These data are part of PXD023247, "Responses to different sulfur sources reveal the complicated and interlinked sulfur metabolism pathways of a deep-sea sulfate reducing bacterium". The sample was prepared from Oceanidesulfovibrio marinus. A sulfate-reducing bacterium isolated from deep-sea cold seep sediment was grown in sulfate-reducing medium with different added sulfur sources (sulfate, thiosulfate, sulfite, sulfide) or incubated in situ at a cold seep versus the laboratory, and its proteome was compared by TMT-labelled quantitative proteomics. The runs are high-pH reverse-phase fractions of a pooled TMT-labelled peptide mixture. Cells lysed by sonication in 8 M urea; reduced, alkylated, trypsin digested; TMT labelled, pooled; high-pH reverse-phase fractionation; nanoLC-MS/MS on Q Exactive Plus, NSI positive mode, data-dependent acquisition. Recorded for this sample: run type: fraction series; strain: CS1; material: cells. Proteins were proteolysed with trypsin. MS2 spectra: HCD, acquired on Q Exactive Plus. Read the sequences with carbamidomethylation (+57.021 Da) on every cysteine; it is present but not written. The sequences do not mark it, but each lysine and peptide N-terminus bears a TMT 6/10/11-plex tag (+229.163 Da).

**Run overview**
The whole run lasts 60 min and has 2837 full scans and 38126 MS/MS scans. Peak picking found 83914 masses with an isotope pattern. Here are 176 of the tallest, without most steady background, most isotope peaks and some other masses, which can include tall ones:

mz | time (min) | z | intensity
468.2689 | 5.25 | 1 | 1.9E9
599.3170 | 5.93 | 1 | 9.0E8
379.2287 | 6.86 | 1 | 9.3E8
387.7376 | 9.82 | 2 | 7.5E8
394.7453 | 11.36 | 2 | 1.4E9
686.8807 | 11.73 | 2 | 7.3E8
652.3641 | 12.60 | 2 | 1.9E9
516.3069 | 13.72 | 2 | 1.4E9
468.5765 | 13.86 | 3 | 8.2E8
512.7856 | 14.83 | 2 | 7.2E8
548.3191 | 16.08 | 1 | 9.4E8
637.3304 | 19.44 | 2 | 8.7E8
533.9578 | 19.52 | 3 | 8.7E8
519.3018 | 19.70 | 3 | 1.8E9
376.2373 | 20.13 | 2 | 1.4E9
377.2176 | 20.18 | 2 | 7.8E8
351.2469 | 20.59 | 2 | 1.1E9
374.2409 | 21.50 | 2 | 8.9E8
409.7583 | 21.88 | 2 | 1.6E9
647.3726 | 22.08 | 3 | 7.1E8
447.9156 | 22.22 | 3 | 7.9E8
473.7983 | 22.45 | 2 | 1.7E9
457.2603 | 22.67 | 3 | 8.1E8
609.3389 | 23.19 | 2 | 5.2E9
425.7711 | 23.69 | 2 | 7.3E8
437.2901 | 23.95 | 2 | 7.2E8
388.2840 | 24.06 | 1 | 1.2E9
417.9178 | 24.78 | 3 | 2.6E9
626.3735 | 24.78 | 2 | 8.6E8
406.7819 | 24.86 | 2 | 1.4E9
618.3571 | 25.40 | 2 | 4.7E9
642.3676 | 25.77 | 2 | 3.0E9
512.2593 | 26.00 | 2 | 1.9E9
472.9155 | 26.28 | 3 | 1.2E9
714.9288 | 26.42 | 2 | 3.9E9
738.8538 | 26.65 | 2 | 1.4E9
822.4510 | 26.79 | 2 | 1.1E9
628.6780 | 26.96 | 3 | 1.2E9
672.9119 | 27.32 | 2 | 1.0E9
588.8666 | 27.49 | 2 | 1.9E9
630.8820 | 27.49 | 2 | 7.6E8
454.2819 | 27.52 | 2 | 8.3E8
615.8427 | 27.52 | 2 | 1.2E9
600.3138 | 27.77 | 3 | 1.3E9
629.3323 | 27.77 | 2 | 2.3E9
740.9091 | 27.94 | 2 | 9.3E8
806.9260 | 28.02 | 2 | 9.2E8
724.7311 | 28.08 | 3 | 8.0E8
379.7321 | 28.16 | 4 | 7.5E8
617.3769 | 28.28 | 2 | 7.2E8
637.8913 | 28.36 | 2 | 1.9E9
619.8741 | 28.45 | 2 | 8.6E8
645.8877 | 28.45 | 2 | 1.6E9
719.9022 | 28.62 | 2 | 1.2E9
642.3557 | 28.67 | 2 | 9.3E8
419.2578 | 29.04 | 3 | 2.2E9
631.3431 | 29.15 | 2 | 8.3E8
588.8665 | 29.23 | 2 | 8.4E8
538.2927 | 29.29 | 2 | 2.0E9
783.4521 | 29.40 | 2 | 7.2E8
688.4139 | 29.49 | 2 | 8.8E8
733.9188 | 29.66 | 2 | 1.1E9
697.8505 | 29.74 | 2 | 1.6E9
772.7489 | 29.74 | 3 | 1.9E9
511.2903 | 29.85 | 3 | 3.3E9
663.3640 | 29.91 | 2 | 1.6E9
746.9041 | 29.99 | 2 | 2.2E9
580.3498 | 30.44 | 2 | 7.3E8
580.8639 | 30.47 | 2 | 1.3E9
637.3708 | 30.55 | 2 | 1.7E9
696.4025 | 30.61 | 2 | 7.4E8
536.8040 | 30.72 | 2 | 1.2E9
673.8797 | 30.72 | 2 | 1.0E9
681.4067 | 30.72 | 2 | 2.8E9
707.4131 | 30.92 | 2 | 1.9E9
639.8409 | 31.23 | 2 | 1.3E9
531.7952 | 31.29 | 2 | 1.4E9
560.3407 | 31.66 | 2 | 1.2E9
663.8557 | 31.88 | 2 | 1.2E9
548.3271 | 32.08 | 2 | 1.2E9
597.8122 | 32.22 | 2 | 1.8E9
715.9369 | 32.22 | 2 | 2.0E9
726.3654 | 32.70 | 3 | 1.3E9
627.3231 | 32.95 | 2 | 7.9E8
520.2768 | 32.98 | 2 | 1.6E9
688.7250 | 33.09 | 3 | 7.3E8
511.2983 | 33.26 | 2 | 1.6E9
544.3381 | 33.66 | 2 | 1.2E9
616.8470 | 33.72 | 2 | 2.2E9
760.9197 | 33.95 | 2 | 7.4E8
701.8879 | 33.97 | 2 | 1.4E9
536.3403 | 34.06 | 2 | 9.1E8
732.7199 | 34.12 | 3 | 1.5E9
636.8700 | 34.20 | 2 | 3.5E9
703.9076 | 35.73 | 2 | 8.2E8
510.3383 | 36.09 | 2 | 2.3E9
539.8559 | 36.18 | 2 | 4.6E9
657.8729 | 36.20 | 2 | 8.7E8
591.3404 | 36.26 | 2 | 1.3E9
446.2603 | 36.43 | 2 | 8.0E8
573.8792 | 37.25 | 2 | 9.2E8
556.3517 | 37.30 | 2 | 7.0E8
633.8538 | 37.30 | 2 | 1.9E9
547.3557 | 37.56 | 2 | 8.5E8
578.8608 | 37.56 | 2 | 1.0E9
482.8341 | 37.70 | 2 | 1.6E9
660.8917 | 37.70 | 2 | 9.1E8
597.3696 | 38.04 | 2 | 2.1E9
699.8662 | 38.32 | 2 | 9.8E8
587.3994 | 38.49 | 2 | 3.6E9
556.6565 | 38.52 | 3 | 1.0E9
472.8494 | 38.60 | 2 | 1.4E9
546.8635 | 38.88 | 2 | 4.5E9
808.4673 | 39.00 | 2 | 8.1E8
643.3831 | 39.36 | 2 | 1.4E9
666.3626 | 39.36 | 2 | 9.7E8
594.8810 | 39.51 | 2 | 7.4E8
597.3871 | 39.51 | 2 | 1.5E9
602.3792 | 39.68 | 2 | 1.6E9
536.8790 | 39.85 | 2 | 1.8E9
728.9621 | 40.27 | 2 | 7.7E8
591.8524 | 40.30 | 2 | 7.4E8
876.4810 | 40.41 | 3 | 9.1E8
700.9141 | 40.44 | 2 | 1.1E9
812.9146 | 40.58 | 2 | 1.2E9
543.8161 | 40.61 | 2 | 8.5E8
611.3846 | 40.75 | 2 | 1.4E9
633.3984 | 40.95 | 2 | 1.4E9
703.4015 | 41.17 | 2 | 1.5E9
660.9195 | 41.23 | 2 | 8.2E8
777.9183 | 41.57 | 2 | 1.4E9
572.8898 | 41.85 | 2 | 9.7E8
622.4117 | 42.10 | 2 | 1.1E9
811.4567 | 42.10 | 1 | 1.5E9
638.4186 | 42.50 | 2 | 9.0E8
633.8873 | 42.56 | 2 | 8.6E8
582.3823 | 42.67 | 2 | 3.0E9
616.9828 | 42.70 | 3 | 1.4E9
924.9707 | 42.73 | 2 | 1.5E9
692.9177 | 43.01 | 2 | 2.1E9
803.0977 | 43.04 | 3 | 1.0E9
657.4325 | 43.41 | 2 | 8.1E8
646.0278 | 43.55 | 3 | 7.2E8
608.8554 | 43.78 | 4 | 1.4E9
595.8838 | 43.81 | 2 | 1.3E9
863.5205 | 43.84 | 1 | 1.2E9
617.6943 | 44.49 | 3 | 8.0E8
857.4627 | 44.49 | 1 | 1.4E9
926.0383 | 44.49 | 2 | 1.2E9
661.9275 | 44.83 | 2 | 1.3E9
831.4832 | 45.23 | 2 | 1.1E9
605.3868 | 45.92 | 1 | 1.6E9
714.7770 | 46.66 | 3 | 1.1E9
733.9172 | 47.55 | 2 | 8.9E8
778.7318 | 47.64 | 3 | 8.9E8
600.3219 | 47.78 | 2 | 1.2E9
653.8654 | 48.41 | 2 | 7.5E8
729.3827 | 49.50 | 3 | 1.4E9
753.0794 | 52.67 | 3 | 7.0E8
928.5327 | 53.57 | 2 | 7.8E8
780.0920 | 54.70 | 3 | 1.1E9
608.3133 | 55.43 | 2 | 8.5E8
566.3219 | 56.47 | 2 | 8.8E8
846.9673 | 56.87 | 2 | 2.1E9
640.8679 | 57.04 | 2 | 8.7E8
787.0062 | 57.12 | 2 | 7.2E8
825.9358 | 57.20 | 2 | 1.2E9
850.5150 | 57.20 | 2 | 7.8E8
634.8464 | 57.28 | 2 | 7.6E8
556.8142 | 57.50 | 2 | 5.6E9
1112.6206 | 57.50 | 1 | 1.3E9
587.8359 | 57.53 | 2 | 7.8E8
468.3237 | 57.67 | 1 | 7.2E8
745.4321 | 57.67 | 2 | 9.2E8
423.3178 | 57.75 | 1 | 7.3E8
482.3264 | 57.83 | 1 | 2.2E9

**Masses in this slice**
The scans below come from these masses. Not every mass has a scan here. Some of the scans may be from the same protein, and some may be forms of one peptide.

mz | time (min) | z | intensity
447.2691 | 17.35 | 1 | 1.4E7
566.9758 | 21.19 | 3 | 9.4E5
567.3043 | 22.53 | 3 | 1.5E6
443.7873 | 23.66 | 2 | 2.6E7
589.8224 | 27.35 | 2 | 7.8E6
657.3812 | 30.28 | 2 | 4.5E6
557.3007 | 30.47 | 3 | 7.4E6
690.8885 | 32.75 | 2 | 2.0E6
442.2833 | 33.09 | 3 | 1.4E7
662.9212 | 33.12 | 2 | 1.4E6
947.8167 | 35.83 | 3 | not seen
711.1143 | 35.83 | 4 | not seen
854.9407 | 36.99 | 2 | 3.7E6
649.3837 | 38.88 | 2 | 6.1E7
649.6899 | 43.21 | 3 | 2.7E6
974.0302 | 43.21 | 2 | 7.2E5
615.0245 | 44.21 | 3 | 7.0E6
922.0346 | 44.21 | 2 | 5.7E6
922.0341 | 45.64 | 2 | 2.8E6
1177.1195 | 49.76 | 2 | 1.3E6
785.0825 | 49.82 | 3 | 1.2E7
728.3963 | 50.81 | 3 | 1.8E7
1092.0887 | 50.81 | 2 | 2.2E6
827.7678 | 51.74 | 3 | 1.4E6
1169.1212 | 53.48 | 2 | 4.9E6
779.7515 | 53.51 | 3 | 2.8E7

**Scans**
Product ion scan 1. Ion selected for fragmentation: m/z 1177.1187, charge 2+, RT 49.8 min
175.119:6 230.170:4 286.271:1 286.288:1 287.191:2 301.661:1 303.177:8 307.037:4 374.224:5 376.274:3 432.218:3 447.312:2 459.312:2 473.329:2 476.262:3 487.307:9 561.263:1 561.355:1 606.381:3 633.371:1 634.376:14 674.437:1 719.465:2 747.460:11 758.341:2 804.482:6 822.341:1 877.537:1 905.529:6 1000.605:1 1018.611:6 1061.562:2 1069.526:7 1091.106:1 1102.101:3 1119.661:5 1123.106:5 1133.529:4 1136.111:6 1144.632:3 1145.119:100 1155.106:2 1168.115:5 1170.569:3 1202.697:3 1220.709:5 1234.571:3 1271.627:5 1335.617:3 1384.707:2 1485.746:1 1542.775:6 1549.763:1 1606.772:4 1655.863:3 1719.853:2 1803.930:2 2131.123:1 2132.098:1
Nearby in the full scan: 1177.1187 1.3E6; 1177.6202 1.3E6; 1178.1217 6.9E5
What each peak is:
ion	m/z
y1	175.119
y3	303.177
y4	432.218
y5	561.263
y7	822.341
y10	1133.529
y11	1234.571
y12	1335.617
y14	1549.763
y15	1606.772
y16	1719.853
b1	287.191
b2	374.224
b3	487.307
b4	634.376
b5	747.460
b6	804.482
b7	905.529
b8	1018.611
b9	1119.661
b10	1220.709
y7-64	758.341
y10-64	1069.526
y11-64	1170.569
y12-64	1271.627
y13-64	1384.707
y14-64	1485.746
y15-64	1542.775
y16-64	1655.863
b8-18	1000.605
b10-18	1202.697
a3	459.312
a4	606.381
a5	719.465
a7	877.537
precursor-64^2	1145.119
precursor-18^2	1168.115
intact tag	230.170
Plausible peptides:
#1 GSLFLGTLTTPTINM[Oxidation]EEGAR (0.99)

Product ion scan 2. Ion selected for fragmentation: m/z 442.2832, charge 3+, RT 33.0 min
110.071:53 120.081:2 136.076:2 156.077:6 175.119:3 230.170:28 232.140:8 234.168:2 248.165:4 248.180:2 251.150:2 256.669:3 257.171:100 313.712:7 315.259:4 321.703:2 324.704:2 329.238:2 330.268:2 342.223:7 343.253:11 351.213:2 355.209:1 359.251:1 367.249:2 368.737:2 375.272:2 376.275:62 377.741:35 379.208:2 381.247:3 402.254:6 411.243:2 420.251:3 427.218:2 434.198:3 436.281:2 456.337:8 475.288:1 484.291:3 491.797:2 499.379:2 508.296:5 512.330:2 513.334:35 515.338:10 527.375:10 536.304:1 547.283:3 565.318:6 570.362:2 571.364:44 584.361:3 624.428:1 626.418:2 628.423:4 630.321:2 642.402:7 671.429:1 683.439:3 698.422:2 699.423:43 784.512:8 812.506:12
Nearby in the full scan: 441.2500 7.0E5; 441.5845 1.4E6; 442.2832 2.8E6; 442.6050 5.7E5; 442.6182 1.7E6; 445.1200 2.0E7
What each peak is:
ion	m/z
y1	376.275
y2	513.334
y2^2	257.171
y3	626.418
y3^2	313.712
y4	683.439
y4^2	342.223
y5^2	377.741
y7^2	491.797
b1	343.253
b2	456.337
b3	571.364
b4	642.402
b5	699.423
b6	812.506
b7^2	475.288
y1-17	359.251
a1	315.259
a5	671.429
a6	784.512
precursor-18^3	436.281
internal-LH	251.150
internal-AGLH	379.208
immonium H	110.071
intact tag	230.170
Plausible peptides:
#1 LLDAGLHK (0.99)

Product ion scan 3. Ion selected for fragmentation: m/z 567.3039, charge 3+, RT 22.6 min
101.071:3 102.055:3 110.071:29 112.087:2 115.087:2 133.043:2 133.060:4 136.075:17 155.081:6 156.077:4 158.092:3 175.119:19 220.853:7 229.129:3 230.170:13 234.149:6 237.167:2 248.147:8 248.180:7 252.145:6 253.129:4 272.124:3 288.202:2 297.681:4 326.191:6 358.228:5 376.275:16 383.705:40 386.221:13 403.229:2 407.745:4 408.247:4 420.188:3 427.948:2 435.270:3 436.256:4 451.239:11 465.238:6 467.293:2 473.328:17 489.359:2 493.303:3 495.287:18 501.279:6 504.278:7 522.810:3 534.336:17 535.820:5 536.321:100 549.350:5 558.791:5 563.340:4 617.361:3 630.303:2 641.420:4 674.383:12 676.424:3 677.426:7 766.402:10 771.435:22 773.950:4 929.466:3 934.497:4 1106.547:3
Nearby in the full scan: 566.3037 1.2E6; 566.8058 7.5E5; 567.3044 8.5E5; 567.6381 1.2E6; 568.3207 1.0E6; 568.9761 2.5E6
What each peak is:
ion	m/z
y1	175.119
y3	403.229
y4	504.278
y5	617.361
y6	674.383
y7	771.435
y7^2	386.221
y8	934.497
y10	1106.547
b1	358.228
b2	495.287
b2^2	248.147
b3^2	297.681
b4^2	326.191
b5	766.402
b5^2	383.705
b6	929.466
b6^2	465.238
y1-17	158.092
a2	467.293
internal-PG	155.081
internal-VGN[Deamidated]	272.124
immonium Q	101.071
immonium E	102.055
immonium H	110.071
immonium R-17	112.087
immonium Y	136.075
intact tag	230.170
Plausible peptides:
#1 QHVGN[Deamidated]YPGITVER (0.99)

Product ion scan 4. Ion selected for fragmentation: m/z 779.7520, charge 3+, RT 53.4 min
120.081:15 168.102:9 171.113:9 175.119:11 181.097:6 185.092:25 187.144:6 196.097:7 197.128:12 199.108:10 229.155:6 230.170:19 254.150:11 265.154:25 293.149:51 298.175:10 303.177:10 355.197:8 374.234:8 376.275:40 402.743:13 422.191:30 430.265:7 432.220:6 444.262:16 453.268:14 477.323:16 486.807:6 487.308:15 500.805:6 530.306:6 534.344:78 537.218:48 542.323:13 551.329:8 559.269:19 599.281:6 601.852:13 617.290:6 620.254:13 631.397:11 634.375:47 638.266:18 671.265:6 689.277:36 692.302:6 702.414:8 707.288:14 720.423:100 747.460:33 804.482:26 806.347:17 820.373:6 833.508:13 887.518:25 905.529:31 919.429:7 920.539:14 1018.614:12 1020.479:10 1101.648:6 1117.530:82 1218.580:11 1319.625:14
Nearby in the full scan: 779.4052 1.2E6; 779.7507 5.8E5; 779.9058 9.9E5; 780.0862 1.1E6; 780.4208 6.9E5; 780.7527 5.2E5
Relative to scan 1, this peptide measures about 15.99 Da lighter. The peaks in common include scan 1's b4, b5, b6, b7, b8, y1, y3 and y4. Shifted by that mass: scan 1's y7 to 806.347, y10 to 1117.530, y11 to 1218.580, y12 to 1319.625.
What each peak is:
ion	m/z
y1	175.119
y3	303.177
y4	432.220
y6	692.302
y7	806.347
y8	919.429
y9	1020.479
y10	1117.530
y10^2	559.269
y11	1218.580
y12	1319.625
b3	487.308
b4	634.375
b5	747.460
b6	804.482
b7	905.529
b8	1018.614
b7-18	887.518
b9-18	1101.648
immonium F	120.081
intact tag	230.170
Plausible peptides:
#1 GSLFLGTLTTPTINMEEGAR (0.99)

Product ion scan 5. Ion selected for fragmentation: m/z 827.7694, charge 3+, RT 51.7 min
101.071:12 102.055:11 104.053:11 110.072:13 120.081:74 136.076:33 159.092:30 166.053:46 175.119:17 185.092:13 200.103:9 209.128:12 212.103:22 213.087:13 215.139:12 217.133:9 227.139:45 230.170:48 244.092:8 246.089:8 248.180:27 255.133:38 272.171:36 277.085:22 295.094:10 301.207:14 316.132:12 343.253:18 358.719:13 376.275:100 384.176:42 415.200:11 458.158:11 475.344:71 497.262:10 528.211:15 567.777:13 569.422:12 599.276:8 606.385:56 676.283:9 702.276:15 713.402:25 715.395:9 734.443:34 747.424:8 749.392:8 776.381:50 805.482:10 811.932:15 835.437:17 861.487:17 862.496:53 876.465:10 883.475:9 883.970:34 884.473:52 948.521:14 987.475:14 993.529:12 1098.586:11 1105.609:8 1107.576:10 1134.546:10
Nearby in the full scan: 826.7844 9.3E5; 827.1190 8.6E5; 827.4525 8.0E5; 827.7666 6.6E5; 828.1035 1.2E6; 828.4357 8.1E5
What each peak is:
ion	m/z
y1	175.119
y10	1107.576
immonium E	102.055
immonium M	104.053
immonium Y	136.076
intact tag	230.170
Plausible peptides:
#1 TVATLVAMDGGEDGTGLYVLNR (0.60)
#2 WAERVSVM[Oxidation]RHGEIVEHGSR selected as M+1 (0.10)
Another sequence also explains some of the peaks.

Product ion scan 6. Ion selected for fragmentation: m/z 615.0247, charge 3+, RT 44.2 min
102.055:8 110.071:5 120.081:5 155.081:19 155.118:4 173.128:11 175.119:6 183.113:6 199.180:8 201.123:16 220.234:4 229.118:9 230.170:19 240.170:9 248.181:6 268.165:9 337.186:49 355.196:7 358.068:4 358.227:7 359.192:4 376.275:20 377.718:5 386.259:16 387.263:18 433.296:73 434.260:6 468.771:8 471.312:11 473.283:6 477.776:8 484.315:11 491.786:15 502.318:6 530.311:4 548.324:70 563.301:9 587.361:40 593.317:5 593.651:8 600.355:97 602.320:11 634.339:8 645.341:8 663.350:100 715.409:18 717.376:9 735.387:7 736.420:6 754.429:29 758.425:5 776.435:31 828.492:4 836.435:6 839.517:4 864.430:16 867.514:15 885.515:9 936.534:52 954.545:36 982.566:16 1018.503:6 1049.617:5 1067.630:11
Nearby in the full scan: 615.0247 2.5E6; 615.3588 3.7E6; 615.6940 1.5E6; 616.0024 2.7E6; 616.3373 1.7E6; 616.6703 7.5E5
What each peak is:
ion	m/z
y1	376.275
y2	433.296
y3	548.324
y4	663.350
y5	776.435
b1	358.227
b2	471.312
b3	600.355
b5	754.429
b6	867.514
b7	954.545
b8	1067.630
y3-18	530.311
y4-18	645.341
y5-18	758.425
b5-18	736.420
b7-18	936.534
b8-18	1049.617
a6	839.517
internal-PG	155.081
internal-LS-28	173.128
internal-LS-18	183.113
internal-LS	201.123
internal-ID	229.118
internal-PGL	268.165
internal-PGLS	355.196
immonium E	102.055
intact tag	230.170
Plausible peptides:
#1 QLEPGLSIIDN[Deamidated]GK (0.99)

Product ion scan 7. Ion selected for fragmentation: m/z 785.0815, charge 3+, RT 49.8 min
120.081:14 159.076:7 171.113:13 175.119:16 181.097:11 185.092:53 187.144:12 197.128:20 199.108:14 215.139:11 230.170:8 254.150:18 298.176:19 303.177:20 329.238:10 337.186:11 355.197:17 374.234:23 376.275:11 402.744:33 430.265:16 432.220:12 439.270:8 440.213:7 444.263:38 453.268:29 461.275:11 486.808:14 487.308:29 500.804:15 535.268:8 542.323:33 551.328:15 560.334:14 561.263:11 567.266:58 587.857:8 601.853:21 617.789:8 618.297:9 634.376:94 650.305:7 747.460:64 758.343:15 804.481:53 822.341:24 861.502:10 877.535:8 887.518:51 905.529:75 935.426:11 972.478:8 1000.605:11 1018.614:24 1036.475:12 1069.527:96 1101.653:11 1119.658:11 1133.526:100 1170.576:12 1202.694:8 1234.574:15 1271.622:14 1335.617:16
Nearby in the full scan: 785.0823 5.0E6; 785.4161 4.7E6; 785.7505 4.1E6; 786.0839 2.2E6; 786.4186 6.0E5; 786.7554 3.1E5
Same neutral mass as scan 1, in a different charge state and at about the same time. Shared peaks include scan 1's y1, y3, y4, y5, y7, y10, y11 and y12.
What each peak is:
ion	m/z
y1	175.119
y3	303.177
y4	432.220
y5	561.263
y7	822.341
y8	935.426
y9	1036.475
y10	1133.526
y10^2	567.266
y11	1234.574
y11^2	617.789
y12	1335.617
b3	487.308
b4	634.376
b5	747.460
b6	804.481
b7	905.529
b8	1018.614
b9	1119.658
y7-64	758.343
y9-64	972.478
y10-64	1069.527
y10-64^2	535.268
y11-64	1170.576
y12-64	1271.622
b7-18	887.518
b8-18	1000.605
b9-18	1101.653
b10-18	1202.694
a7	877.535
internal-GT	159.076
internal-LG	171.113
internal-TP-18	181.097
internal-TL-28	187.144
internal-TL-18	197.128
internal-TP	199.108
internal-TL	215.139
internal-SLFL	461.275
immonium F	120.081
intact tag	230.170
y11^2 iso1	618.297
Plausible peptides:
#1 GSLFLGTLTTPTINM[Oxidation]EEGAR (0.99)

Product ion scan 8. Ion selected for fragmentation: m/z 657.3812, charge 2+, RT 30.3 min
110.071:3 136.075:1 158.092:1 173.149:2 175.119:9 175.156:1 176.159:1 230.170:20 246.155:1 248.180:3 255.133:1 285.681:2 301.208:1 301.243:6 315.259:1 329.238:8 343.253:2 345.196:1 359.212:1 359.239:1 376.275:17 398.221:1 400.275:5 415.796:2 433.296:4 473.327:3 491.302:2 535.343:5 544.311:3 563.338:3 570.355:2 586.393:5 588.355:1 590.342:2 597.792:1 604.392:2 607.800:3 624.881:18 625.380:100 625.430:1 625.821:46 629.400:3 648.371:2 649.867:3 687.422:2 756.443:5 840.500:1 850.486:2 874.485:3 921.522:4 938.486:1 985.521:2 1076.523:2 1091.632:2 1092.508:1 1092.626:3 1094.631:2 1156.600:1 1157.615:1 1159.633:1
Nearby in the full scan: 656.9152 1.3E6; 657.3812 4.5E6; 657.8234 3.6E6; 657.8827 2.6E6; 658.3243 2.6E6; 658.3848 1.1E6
What each peak is:
ion	m/z
y1	376.275
y2	491.302
y3	604.392
y6	985.521
b1	329.238
b2	400.275
b3	563.338
b6	938.486
y4-64	687.422
y5-64	850.486
y6-64	921.522
b6-64	874.485
a1	301.243
a3	535.343
precursor-64^2	625.380
precursor-18^2	648.371
immonium Y	136.075
intact tag	230.170
Plausible peptides:
#1 VAYM[Oxidation]LDK (0.99)

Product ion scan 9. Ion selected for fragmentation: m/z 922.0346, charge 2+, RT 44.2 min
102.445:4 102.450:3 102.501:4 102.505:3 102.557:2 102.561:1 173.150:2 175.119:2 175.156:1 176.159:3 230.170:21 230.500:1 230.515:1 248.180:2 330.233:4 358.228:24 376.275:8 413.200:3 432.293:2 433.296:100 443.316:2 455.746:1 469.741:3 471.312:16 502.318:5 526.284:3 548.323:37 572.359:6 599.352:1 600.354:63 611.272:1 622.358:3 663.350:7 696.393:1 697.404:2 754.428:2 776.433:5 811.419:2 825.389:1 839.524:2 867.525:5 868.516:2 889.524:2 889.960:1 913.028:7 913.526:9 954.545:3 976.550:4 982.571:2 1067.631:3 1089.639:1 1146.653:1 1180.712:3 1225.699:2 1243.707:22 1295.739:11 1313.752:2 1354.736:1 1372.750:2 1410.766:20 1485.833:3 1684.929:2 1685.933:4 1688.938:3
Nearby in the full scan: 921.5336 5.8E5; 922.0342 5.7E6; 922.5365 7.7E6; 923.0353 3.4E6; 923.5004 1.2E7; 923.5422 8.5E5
The same neutral mass as scan 6, in a different charge state and at about the same time. The peaks in common include scan 6's b5, b7, b8, y1, y2, y3, y4 and y5.
What each peak is:
ion	m/z
y1	376.275
y2	433.296
y3	548.323
y4	663.350
y5	776.433
y6	889.524
y7	976.550
y8	1089.639
y9	1146.653
y10	1243.707
y10^2	622.358
y11	1372.750
y12	1485.833
b1	358.228
b2	471.312
b3	600.354
b4	697.404
b5	754.428
b7	954.545
b8	1067.631
b9	1180.712
b10	1295.739
b11	1410.766
y10-18	1225.699
y11-18	1354.736
a1	330.233
a2	443.316
a3	572.359
precursor-18^2	913.028
precursor-17^2	913.526
intact tag	230.170
Plausible peptides:
#1 QLEPGLSIIDN[Deamidated]GK (0.99)

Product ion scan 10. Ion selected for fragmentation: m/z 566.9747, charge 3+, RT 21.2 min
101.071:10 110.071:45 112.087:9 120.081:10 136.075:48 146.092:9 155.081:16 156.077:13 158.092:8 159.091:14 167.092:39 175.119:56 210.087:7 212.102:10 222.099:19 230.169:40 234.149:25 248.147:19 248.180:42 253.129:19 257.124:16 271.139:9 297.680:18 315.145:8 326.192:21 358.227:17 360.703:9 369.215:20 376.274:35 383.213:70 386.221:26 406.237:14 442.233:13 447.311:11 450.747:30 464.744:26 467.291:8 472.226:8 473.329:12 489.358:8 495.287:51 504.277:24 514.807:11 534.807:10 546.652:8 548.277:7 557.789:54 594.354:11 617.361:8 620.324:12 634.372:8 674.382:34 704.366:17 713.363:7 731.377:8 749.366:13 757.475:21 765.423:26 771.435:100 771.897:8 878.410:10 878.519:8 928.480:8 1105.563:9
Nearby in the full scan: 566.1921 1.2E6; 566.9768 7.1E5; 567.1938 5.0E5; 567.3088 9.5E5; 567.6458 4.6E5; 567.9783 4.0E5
Compared with scan 3, the neutral mass is about 0.99 Da lighter. The peaks in common include scan 3's b3^2, b4^2, y1, y4, y5, y6, y7 and y7^2. Moved by the same mass, divided by the ion's charge: scan 3's b5 to 765.423, b5^2 to 383.213, b6 to 928.480, b6^2 to 464.744, y10 to 1105.563.
What each peak is:
ion	m/z
y1	175.119
y4	504.277
y5	617.361
y6	674.382
y7	771.435
y7^2	386.221
y10	1105.563
b1	358.227
b2	495.287
b2^2	248.147
b3	594.354
b3^2	297.680
b4^2	326.192
b5	765.423
b5^2	383.213
b6	928.480
b6^2	464.744
y1-17	158.092
a2	467.291
internal-PG	155.081
internal-VGN	271.139
internal-PGIT	369.215
immonium Q	101.071
immonium H	110.071
immonium R-17	112.087
immonium Y	136.075
intact tag	230.169
Plausible peptides:
#1 QHVGNYPGITVER (0.99)

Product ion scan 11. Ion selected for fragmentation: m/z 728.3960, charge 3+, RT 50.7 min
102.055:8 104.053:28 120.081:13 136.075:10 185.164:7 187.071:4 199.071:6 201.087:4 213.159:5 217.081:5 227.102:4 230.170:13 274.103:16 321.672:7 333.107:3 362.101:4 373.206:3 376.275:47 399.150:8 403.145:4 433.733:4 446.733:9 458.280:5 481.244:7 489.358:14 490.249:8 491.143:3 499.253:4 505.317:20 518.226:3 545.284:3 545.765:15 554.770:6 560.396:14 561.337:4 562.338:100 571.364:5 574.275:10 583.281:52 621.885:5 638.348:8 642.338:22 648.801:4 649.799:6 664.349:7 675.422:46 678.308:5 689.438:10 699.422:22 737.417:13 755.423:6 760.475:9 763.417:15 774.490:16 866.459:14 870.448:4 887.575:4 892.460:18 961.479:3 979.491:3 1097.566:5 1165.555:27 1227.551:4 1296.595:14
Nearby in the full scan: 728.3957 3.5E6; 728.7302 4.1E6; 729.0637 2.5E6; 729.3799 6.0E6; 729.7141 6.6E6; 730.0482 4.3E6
What each peak is:
ion	m/z
y1	376.275
y2	505.317
y3	562.338
y4	675.422
y5	774.490
y6	887.575
b4	664.349
b5	763.417
b6	892.460
b7	979.491
b9	1165.555
b10	1296.595
b7-18	961.479
internal-LV-28	185.164
internal-EG	187.071
internal-ES-18	199.071
internal-LV	213.159
internal-ES	217.081
internal-SEG	274.103
internal-ESEG	403.145
immonium E	102.055
immonium M	104.053
immonium F	120.081
intact tag	230.170
Plausible peptides:
#1 FEGTVESEGMLVLGEK (0.99)
Probable co-eluting peptide: LDIQPEGDFADLPPICR/3 at m/z 729.05, with b2 458.280, y4 545.284, b3 571.364, y5 642.338, b4 699.422, y6 755.423, y7 870.448, b8 1097.566

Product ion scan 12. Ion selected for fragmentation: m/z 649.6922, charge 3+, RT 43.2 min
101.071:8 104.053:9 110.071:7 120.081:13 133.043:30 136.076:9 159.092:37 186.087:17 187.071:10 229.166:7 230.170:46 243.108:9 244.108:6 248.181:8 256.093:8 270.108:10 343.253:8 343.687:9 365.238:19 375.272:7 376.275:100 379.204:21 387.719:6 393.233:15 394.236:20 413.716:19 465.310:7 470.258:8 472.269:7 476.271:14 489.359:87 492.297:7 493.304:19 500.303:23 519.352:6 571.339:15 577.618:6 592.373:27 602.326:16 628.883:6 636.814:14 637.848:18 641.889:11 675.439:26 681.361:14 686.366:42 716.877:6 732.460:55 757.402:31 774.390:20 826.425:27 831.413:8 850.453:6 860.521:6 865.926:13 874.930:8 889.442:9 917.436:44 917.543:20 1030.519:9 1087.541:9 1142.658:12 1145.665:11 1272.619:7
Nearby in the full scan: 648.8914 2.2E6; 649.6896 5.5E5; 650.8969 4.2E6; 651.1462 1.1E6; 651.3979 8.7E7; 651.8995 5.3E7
What each peak is:
ion	m/z
y1	376.275
y2	489.359
y3	675.439
y4	732.460
y5	860.521
y6	917.543
b3	500.303
b4	571.339
b5	686.366
b6	757.402
b7	917.436
b8	1030.519
b9	1087.541
b11	1272.619
a7	889.442
internal-GQ	186.087
internal-AD	187.071
internal-GQG	243.108
internal-GW	244.108
immonium Q	101.071
immonium C(cam)	133.043
immonium W	159.092
intact tag	230.170
Plausible peptides:
#1 NGVADACLGQGWLK (0.99)

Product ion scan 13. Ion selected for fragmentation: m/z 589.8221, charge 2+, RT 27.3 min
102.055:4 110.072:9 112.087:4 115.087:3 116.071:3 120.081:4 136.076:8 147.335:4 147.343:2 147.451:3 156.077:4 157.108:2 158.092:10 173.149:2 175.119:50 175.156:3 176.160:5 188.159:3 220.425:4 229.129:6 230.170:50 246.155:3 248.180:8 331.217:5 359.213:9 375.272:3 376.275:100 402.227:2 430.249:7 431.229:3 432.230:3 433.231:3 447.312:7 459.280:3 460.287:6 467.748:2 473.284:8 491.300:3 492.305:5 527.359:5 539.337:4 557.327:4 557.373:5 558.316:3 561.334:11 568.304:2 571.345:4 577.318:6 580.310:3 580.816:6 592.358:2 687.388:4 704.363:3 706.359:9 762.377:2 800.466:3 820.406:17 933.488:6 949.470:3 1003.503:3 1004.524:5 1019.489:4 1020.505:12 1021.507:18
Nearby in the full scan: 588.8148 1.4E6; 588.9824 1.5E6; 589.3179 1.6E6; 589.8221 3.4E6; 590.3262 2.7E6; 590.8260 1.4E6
What each peak is:
ion	m/z
y1	175.119
y2	246.155
y4	473.284
b1	359.213
b2	430.249
b3	577.318
b4	706.359
b5	820.406
b6	933.488
b7	1004.524
y1-18	157.108
y1-17	158.092
y2-17	229.129
a1	331.217
precursor-18^2	580.816
immonium E	102.055
immonium R-17	112.087
immonium F	120.081
intact tag	230.170
Plausible peptides:
#1 EAFENLAR (0.99)

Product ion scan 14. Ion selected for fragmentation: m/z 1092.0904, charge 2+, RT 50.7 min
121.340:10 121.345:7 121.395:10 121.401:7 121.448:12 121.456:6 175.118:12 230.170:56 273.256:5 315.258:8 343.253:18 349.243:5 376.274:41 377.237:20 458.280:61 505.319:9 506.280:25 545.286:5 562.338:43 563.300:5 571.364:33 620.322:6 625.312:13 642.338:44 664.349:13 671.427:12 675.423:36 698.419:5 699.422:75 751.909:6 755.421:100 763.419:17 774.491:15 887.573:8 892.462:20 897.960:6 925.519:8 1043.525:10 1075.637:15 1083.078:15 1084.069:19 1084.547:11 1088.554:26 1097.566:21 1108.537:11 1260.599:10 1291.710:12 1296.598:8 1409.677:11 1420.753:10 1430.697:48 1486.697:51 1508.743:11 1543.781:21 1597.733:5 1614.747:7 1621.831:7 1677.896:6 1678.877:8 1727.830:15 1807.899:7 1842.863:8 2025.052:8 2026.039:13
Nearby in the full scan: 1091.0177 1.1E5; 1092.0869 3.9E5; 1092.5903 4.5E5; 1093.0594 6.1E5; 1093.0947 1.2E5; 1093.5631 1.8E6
Same neutral mass as scan 11, at another charge and at about the same time. The peaks in common include that scan's b6, b10, y1, y2, y3, y4, y5 and y6.
What each peak is:
ion	m/z
y1	376.274
y2	505.319
y3	562.338
y4	675.423
y5	774.491
y6	887.573
y8	1075.637
y10	1291.710
y11	1420.753
y14	1677.896
b1	377.237
b2	506.280
b3	563.300
b4	664.349
b5	763.419
b6	892.462
b8	1108.537
b10	1296.598
b11	1409.677
b12	1508.743
b13	1621.831
b15	1807.899
y12-17^2	751.909
b3-18	545.286
a1	349.243
precursor-18^2	1083.078
intact tag	230.170
Plausible peptides:
#1 FEGTVESEGMLVLGEK (0.99)
Probable co-eluting peptide: LDIQPEGDFADLPPICR/2 at m/z 1093.06, with y1 175.118, b2 458.280, b3 571.364, y5 642.338, b4 699.422, y6 755.421, b6 925.519, y9 1088.554, b8 1097.566, y11 1260.599, b11 1430.697, y13 1486.697, b12 1543.781, y14 1614.747, y15 1727.830, y16 1842.863

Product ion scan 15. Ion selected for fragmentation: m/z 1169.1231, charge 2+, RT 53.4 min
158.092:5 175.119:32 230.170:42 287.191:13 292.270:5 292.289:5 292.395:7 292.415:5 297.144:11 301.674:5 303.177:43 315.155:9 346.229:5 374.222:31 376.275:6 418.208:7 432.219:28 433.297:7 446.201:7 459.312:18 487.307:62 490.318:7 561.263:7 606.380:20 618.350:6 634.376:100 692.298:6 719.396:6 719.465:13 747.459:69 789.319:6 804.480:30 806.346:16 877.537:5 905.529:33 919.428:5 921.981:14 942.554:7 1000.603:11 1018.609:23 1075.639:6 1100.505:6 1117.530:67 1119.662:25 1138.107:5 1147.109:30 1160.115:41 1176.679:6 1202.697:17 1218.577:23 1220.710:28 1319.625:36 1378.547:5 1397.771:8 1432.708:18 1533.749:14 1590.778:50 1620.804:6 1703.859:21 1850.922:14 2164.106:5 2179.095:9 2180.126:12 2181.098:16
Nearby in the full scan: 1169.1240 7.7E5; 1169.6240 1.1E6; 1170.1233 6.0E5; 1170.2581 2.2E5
Same neutral mass as scan 4, at another charge and at about the same time. Recurring here: that scan's y3, y4, y6, y7, y8, y10, y11 and y12.
What each peak is:
ion	m/z
y1	175.119
y3	303.177
y4	432.219
y5	561.263
y6	692.298
y7	806.346
y8	919.428
y10	1117.530
y11	1218.577
y12	1319.625
y13	1432.708
y14	1533.749
y15	1590.778
y16	1703.859
y17	1850.922
b1	287.191
b2	374.222
b3	487.307
b4	634.376
b5	747.459
b6	804.480
b7	905.529
b8	1018.609
b9	1119.662
b10	1220.710
y1-17	158.092
y7-17	789.319
y10-17	1100.505
b8-18	1000.603
b10-18	1202.697
a2	346.229
a3	459.312
a4	606.380
a5	719.465
a7	877.537
precursor-18^2	1160.115
intact tag	230.170
Plausible peptides:
#1 GSLFLGTLTTPTINMEEGAR (0.99)

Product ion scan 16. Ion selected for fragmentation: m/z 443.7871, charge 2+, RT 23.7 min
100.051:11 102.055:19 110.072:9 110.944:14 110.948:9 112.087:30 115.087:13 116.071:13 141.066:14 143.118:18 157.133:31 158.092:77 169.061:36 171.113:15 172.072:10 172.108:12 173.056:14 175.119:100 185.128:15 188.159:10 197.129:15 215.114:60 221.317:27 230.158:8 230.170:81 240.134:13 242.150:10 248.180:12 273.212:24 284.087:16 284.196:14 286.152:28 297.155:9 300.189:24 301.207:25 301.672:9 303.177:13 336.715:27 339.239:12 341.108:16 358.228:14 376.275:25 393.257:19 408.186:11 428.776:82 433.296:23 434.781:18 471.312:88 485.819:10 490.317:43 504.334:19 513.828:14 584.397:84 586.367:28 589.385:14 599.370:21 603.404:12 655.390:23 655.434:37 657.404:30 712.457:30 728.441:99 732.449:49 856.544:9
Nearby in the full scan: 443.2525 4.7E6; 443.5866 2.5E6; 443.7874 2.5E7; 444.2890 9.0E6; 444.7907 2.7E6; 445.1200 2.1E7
What each peak is:
ion	m/z
y1	175.119
y3	303.177
y6	586.367
b1	301.207
b2	358.228
b3	471.312
b4	584.397
b5	655.434
b6	712.457
y1-17	158.092
y2-17	215.114
y3-17	286.152
a1	273.212
precursor-18^2	434.781
internal-LAG	242.150
internal-GLL	284.196
immonium R-17	112.087
intact tag	230.170
Plausible peptides:
#1 AGLLAGR (0.98)

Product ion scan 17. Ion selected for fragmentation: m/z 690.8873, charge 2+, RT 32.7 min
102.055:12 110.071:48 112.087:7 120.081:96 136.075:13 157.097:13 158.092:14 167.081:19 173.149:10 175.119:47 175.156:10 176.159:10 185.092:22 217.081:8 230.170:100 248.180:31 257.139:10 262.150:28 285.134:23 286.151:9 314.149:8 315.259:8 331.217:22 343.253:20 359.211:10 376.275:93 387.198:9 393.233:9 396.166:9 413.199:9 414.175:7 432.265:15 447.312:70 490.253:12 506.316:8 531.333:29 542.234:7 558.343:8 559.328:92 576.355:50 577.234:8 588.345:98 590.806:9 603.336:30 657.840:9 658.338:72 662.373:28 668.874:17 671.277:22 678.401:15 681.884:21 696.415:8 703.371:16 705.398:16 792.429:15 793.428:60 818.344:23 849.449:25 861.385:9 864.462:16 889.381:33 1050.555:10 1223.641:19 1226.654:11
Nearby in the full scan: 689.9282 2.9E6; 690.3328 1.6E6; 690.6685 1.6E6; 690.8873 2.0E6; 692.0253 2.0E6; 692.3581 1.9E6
What each peak is:
ion	m/z
y1	175.119
y6	588.345
y7	703.371
y10	1050.555
b1	331.217
b2	432.265
b3	531.333
b4	678.401
b5	793.428
b6	864.462
y1-17	158.092
y3-17	286.151
y4-17	387.198
precursor-18^2	681.884
immonium R-17	112.087
immonium F	120.081
intact tag	230.170
Plausible peptides:
#1 TTVFN[Deamidated]AITGAR (0.99)

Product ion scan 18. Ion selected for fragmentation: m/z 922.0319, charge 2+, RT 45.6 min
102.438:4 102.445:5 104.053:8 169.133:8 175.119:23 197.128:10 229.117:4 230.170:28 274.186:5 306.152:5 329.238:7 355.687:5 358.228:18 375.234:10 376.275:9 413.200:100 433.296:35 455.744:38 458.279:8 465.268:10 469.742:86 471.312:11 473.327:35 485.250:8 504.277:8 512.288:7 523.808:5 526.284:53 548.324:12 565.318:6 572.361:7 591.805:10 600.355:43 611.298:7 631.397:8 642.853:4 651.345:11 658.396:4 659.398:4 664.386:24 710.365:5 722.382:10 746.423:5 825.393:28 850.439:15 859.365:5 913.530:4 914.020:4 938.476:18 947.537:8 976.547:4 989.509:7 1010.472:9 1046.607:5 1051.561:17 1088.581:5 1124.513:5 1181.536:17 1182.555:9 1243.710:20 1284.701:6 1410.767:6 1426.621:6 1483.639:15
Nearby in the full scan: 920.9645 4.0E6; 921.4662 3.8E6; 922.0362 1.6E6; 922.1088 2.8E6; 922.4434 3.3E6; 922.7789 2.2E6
The same neutral mass as scan 6, in a different charge state. The peaks in common include that scan's b1, b2, b3, y1, y2 and y3.
What each peak is:
ion	m/z
y1	376.275
y2	433.296
y3	548.324
y7	976.547
y10	1243.710
b1	358.228
b2	471.312
b3	600.355
b11	1410.767
y9-17^2	565.318
a3	572.361
intact tag	230.170
Plausible peptides:
#1 QLEPGLSIIDN[Deamidated]GK (0.99)

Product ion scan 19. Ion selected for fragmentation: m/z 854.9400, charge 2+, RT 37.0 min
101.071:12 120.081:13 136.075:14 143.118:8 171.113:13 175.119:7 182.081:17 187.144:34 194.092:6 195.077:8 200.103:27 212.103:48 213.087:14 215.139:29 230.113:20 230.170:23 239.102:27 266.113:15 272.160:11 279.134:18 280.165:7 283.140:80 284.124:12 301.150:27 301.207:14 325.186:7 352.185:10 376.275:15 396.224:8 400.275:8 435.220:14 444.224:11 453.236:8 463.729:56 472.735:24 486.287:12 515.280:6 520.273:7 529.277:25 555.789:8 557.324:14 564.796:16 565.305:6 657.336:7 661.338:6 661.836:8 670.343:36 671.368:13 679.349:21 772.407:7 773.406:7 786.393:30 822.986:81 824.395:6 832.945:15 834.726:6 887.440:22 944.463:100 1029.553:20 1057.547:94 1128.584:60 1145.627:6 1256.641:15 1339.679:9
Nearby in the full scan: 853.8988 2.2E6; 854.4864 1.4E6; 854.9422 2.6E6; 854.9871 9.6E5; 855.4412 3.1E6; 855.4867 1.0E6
What each peak is:
ion	m/z
y1	182.081
y2	239.102
y3	352.185
y4	453.236
b1	301.207
b3	486.287
b4	557.324
b5	671.368
b6	786.393
b7	887.440
b8	944.463
b9	1057.547
b10	1128.584
b11	1256.641
y4-18	435.220
b12-18	1339.679
a9	1029.553
internal-TGI	272.160
internal-AQT-18	283.140
internal-AQT	301.150
immonium Q	101.071
immonium Y	136.075
intact tag	230.170
Plausible peptides:
#1 AGQANDTGIAQTLGY (0.99)

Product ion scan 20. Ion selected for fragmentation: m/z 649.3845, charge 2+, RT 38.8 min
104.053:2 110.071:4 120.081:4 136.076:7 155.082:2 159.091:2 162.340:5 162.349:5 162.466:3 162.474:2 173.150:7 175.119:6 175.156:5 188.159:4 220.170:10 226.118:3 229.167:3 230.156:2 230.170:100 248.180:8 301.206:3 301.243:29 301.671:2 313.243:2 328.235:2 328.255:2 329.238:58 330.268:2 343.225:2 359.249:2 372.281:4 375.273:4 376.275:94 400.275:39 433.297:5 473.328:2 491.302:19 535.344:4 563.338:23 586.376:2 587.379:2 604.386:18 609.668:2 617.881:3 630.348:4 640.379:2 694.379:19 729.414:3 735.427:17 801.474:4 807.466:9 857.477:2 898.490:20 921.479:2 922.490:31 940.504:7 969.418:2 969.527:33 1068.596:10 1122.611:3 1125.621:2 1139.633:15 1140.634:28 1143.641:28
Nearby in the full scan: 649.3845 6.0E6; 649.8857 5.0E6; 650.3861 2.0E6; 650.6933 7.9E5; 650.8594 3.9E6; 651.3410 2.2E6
Against scan 8, the neutral mass is about 15.99 Da lighter. The peaks in common include that scan's b1, b2, b3, y1, y2 and y3. Shifted by that mass: scan 8's b6 to 922.490, y6 to 969.527.
What each peak is:
ion	m/z
y1	376.275
y2	491.302
y3	604.386
y4	735.427
y5	898.490
y6	969.527
b1	329.238
b2	400.275
b3	563.338
b4	694.379
b5	807.466
b6	922.490
y1-17	359.249
y3-18	586.376
a1	301.243
a2	372.281
a3	535.344
precursor-18^2	640.379
immonium M	104.053
immonium Y	136.076
intact tag	230.170
Plausible peptides:
#1 VAYMLDK (0.99)

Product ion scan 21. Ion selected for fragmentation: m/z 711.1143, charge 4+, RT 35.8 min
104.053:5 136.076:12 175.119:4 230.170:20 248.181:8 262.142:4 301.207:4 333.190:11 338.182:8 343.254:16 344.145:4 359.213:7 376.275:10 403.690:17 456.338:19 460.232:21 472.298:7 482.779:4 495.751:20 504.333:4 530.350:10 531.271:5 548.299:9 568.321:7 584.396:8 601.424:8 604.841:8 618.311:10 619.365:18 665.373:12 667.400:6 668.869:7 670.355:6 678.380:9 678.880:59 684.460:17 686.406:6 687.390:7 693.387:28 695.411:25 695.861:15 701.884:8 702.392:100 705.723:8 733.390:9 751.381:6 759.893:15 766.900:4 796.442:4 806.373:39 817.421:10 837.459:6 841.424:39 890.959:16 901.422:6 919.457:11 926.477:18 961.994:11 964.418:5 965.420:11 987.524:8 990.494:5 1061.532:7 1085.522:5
What each peak is:
ion	m/z
y1	175.119
y5	568.321
y6	665.373
y6^2	333.190
y8	837.459
y13^2	695.861
y14^2	759.893
y15^2	841.424
y16^2	890.959
y17^2	926.477
y18^2	961.994
b1	359.213
b3	618.311
b5	806.373
b6	919.457
b7	990.494
b8	1061.532
y14-17^2	751.381
immonium M	104.053
immonium Y	136.076
intact tag	230.170
Plausible peptides:
#1 EVCMGLAAVYQGQRPDTAPPAQPR (0.99)

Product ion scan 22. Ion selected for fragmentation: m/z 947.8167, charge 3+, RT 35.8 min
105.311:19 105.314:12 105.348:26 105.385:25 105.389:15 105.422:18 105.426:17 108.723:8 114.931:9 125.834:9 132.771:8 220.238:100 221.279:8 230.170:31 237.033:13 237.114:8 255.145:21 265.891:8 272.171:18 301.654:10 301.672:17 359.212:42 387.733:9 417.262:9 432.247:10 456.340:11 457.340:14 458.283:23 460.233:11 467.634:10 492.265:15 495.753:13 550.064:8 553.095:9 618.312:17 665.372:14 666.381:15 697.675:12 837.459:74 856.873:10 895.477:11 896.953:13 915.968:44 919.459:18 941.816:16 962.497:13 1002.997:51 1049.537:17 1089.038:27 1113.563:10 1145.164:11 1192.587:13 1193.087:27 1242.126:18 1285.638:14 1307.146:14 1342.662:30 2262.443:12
Same neutral mass as scan 21, in a different charge state and at about the same time. The peaks in common include scan 21's b1, b3, b6, y6 and y8.
What each peak is:
ion	m/z
y2	272.171
y6	665.372
y8	837.459
y10	1049.537
y22^2	1192.587
y23^2	1242.126
b1	359.212
b2	458.283
b3	618.312
b6	919.459
b14^2	896.953
b16^2	1002.997
b18^2	1089.038
b22^2	1285.638
y2-17	255.145
precursor-18^3	941.816
intact tag	230.170
y22^2 iso1	1193.087
Plausible peptides:
#1 EVCMGLAAVYQGQRPDTAPPAQPR (0.90)

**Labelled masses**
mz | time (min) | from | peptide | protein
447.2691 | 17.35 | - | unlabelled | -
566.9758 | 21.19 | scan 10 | QHVGNYPGITVER | feoB
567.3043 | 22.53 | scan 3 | QHVGN[Deamidated]YPGITVER | feoB
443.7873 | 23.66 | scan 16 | AGLLAGR | SagB/ThcOx family dehydrogenase (A0ABX6NFF8)
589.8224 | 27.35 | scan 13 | EAFENLAR | Tetratricopeptide repeat protein (A0ABX6NHW4)
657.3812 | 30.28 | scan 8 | VAYM[Oxidation]LDK | feoB
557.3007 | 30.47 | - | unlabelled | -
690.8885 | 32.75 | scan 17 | TTVFN[Deamidated]AITGAR | feoB
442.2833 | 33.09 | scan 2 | LLDAGLHK | Tetratricopeptide repeat protein (A0ABX6NHW4)
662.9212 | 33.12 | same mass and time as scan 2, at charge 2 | LLDAGLHK | Tetratricopeptide repeat protein (A0ABX6NHW4)
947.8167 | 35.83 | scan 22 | EVCMGLAAVYQGQRPDTAPPAQPR | SagB/ThcOx family dehydrogenase (A0ABX6NFF8)
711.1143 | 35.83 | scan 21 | EVCMGLAAVYQGQRPDTAPPAQPR | SagB/ThcOx family dehydrogenase (A0ABX6NFF8)
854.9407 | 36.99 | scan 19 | AGQANDTGIAQTLGY | DUF91 domain-containing protein (A0A6P1ZDR4)
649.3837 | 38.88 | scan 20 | VAYMLDK | feoB
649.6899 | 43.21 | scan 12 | NGVADACLGQGWLK | SagB/ThcOx family dehydrogenase (A0ABX6NFF8)
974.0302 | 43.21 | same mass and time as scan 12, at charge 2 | NGVADACLGQGWLK | SagB/ThcOx family dehydrogenase (A0ABX6NFF8)
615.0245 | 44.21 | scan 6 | QLEPGLSIIDN[Deamidated]GK | DUF91 domain-containing protein (A0A6P1ZDR4)
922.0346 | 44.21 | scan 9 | QLEPGLSIIDN[Deamidated]GK | DUF91 domain-containing protein (A0A6P1ZDR4)
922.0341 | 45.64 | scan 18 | QLEPGLSIIDN[Deamidated]GK | DUF91 domain-containing protein (A0A6P1ZDR4)
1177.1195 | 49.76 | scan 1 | GSLFLGTLTTPTINM[Oxidation]EEGAR | Polymer-forming cytoskeletal protein (A0A6P1ZJG3)
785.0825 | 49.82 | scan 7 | GSLFLGTLTTPTINM[Oxidation]EEGAR | Polymer-forming cytoskeletal protein (A0A6P1ZJG3)
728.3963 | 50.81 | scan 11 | FEGTVESEGMLVLGEK | Polymer-forming cytoskeletal protein (A0A6P1ZJG3)
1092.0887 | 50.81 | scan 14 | FEGTVESEGMLVLGEK | Polymer-forming cytoskeletal protein (A0A6P1ZJG3)
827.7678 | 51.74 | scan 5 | TVATLVAMDGGEDGTGLYVLNR (uncertain) | SagB/ThcOx family dehydrogenase (A0ABX6NFF8), if the peptide is right
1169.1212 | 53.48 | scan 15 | GSLFLGTLTTPTINMEEGAR | Polymer-forming cytoskeletal protein (A0A6P1ZJG3)
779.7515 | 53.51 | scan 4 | GSLFLGTLTTPTINMEEGAR | Polymer-forming cytoskeletal protein (A0A6P1ZJG3)

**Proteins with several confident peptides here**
- Scans 1, 4, 7, 11, 14 and 15: 2 peptides of Polymer-forming cytoskeletal protein (DQK91_09285, A0A6P1ZJG3). These scans cover residues 33-48 and 81-100 of its 139 residues.
- Scans 2 and 13: 2 peptides of Tetratricopeptide repeat protein (E8L03_14935, A0ABX6NHW4). These scans cover residues 3-10 and 156-163 of its 259 residues.
- Scans 3, 8, 10, 17 and 20: 3 peptides of Ferrous iron transport protein B (feoB, A0ABX6NGD5). These scans cover residues 18-41 and 386-392 of its 731 residues.
- Scans 6, 9, 18 and 19: 2 peptides of DUF91 domain-containing protein (DQK91_15090, A0A6P1ZDR4). These scans cover residues 81-93 and 120-134 of its 185 residues.
- Scans 12, 16, 21 and 22: 3 peptides of SagB/ThcOx family dehydrogenase (E8L03_08870, A0ABX6NFF8). These scans cover residues 228-251, 416-429 and 456-462 of its 519 residues. Scan 5 may belong here too.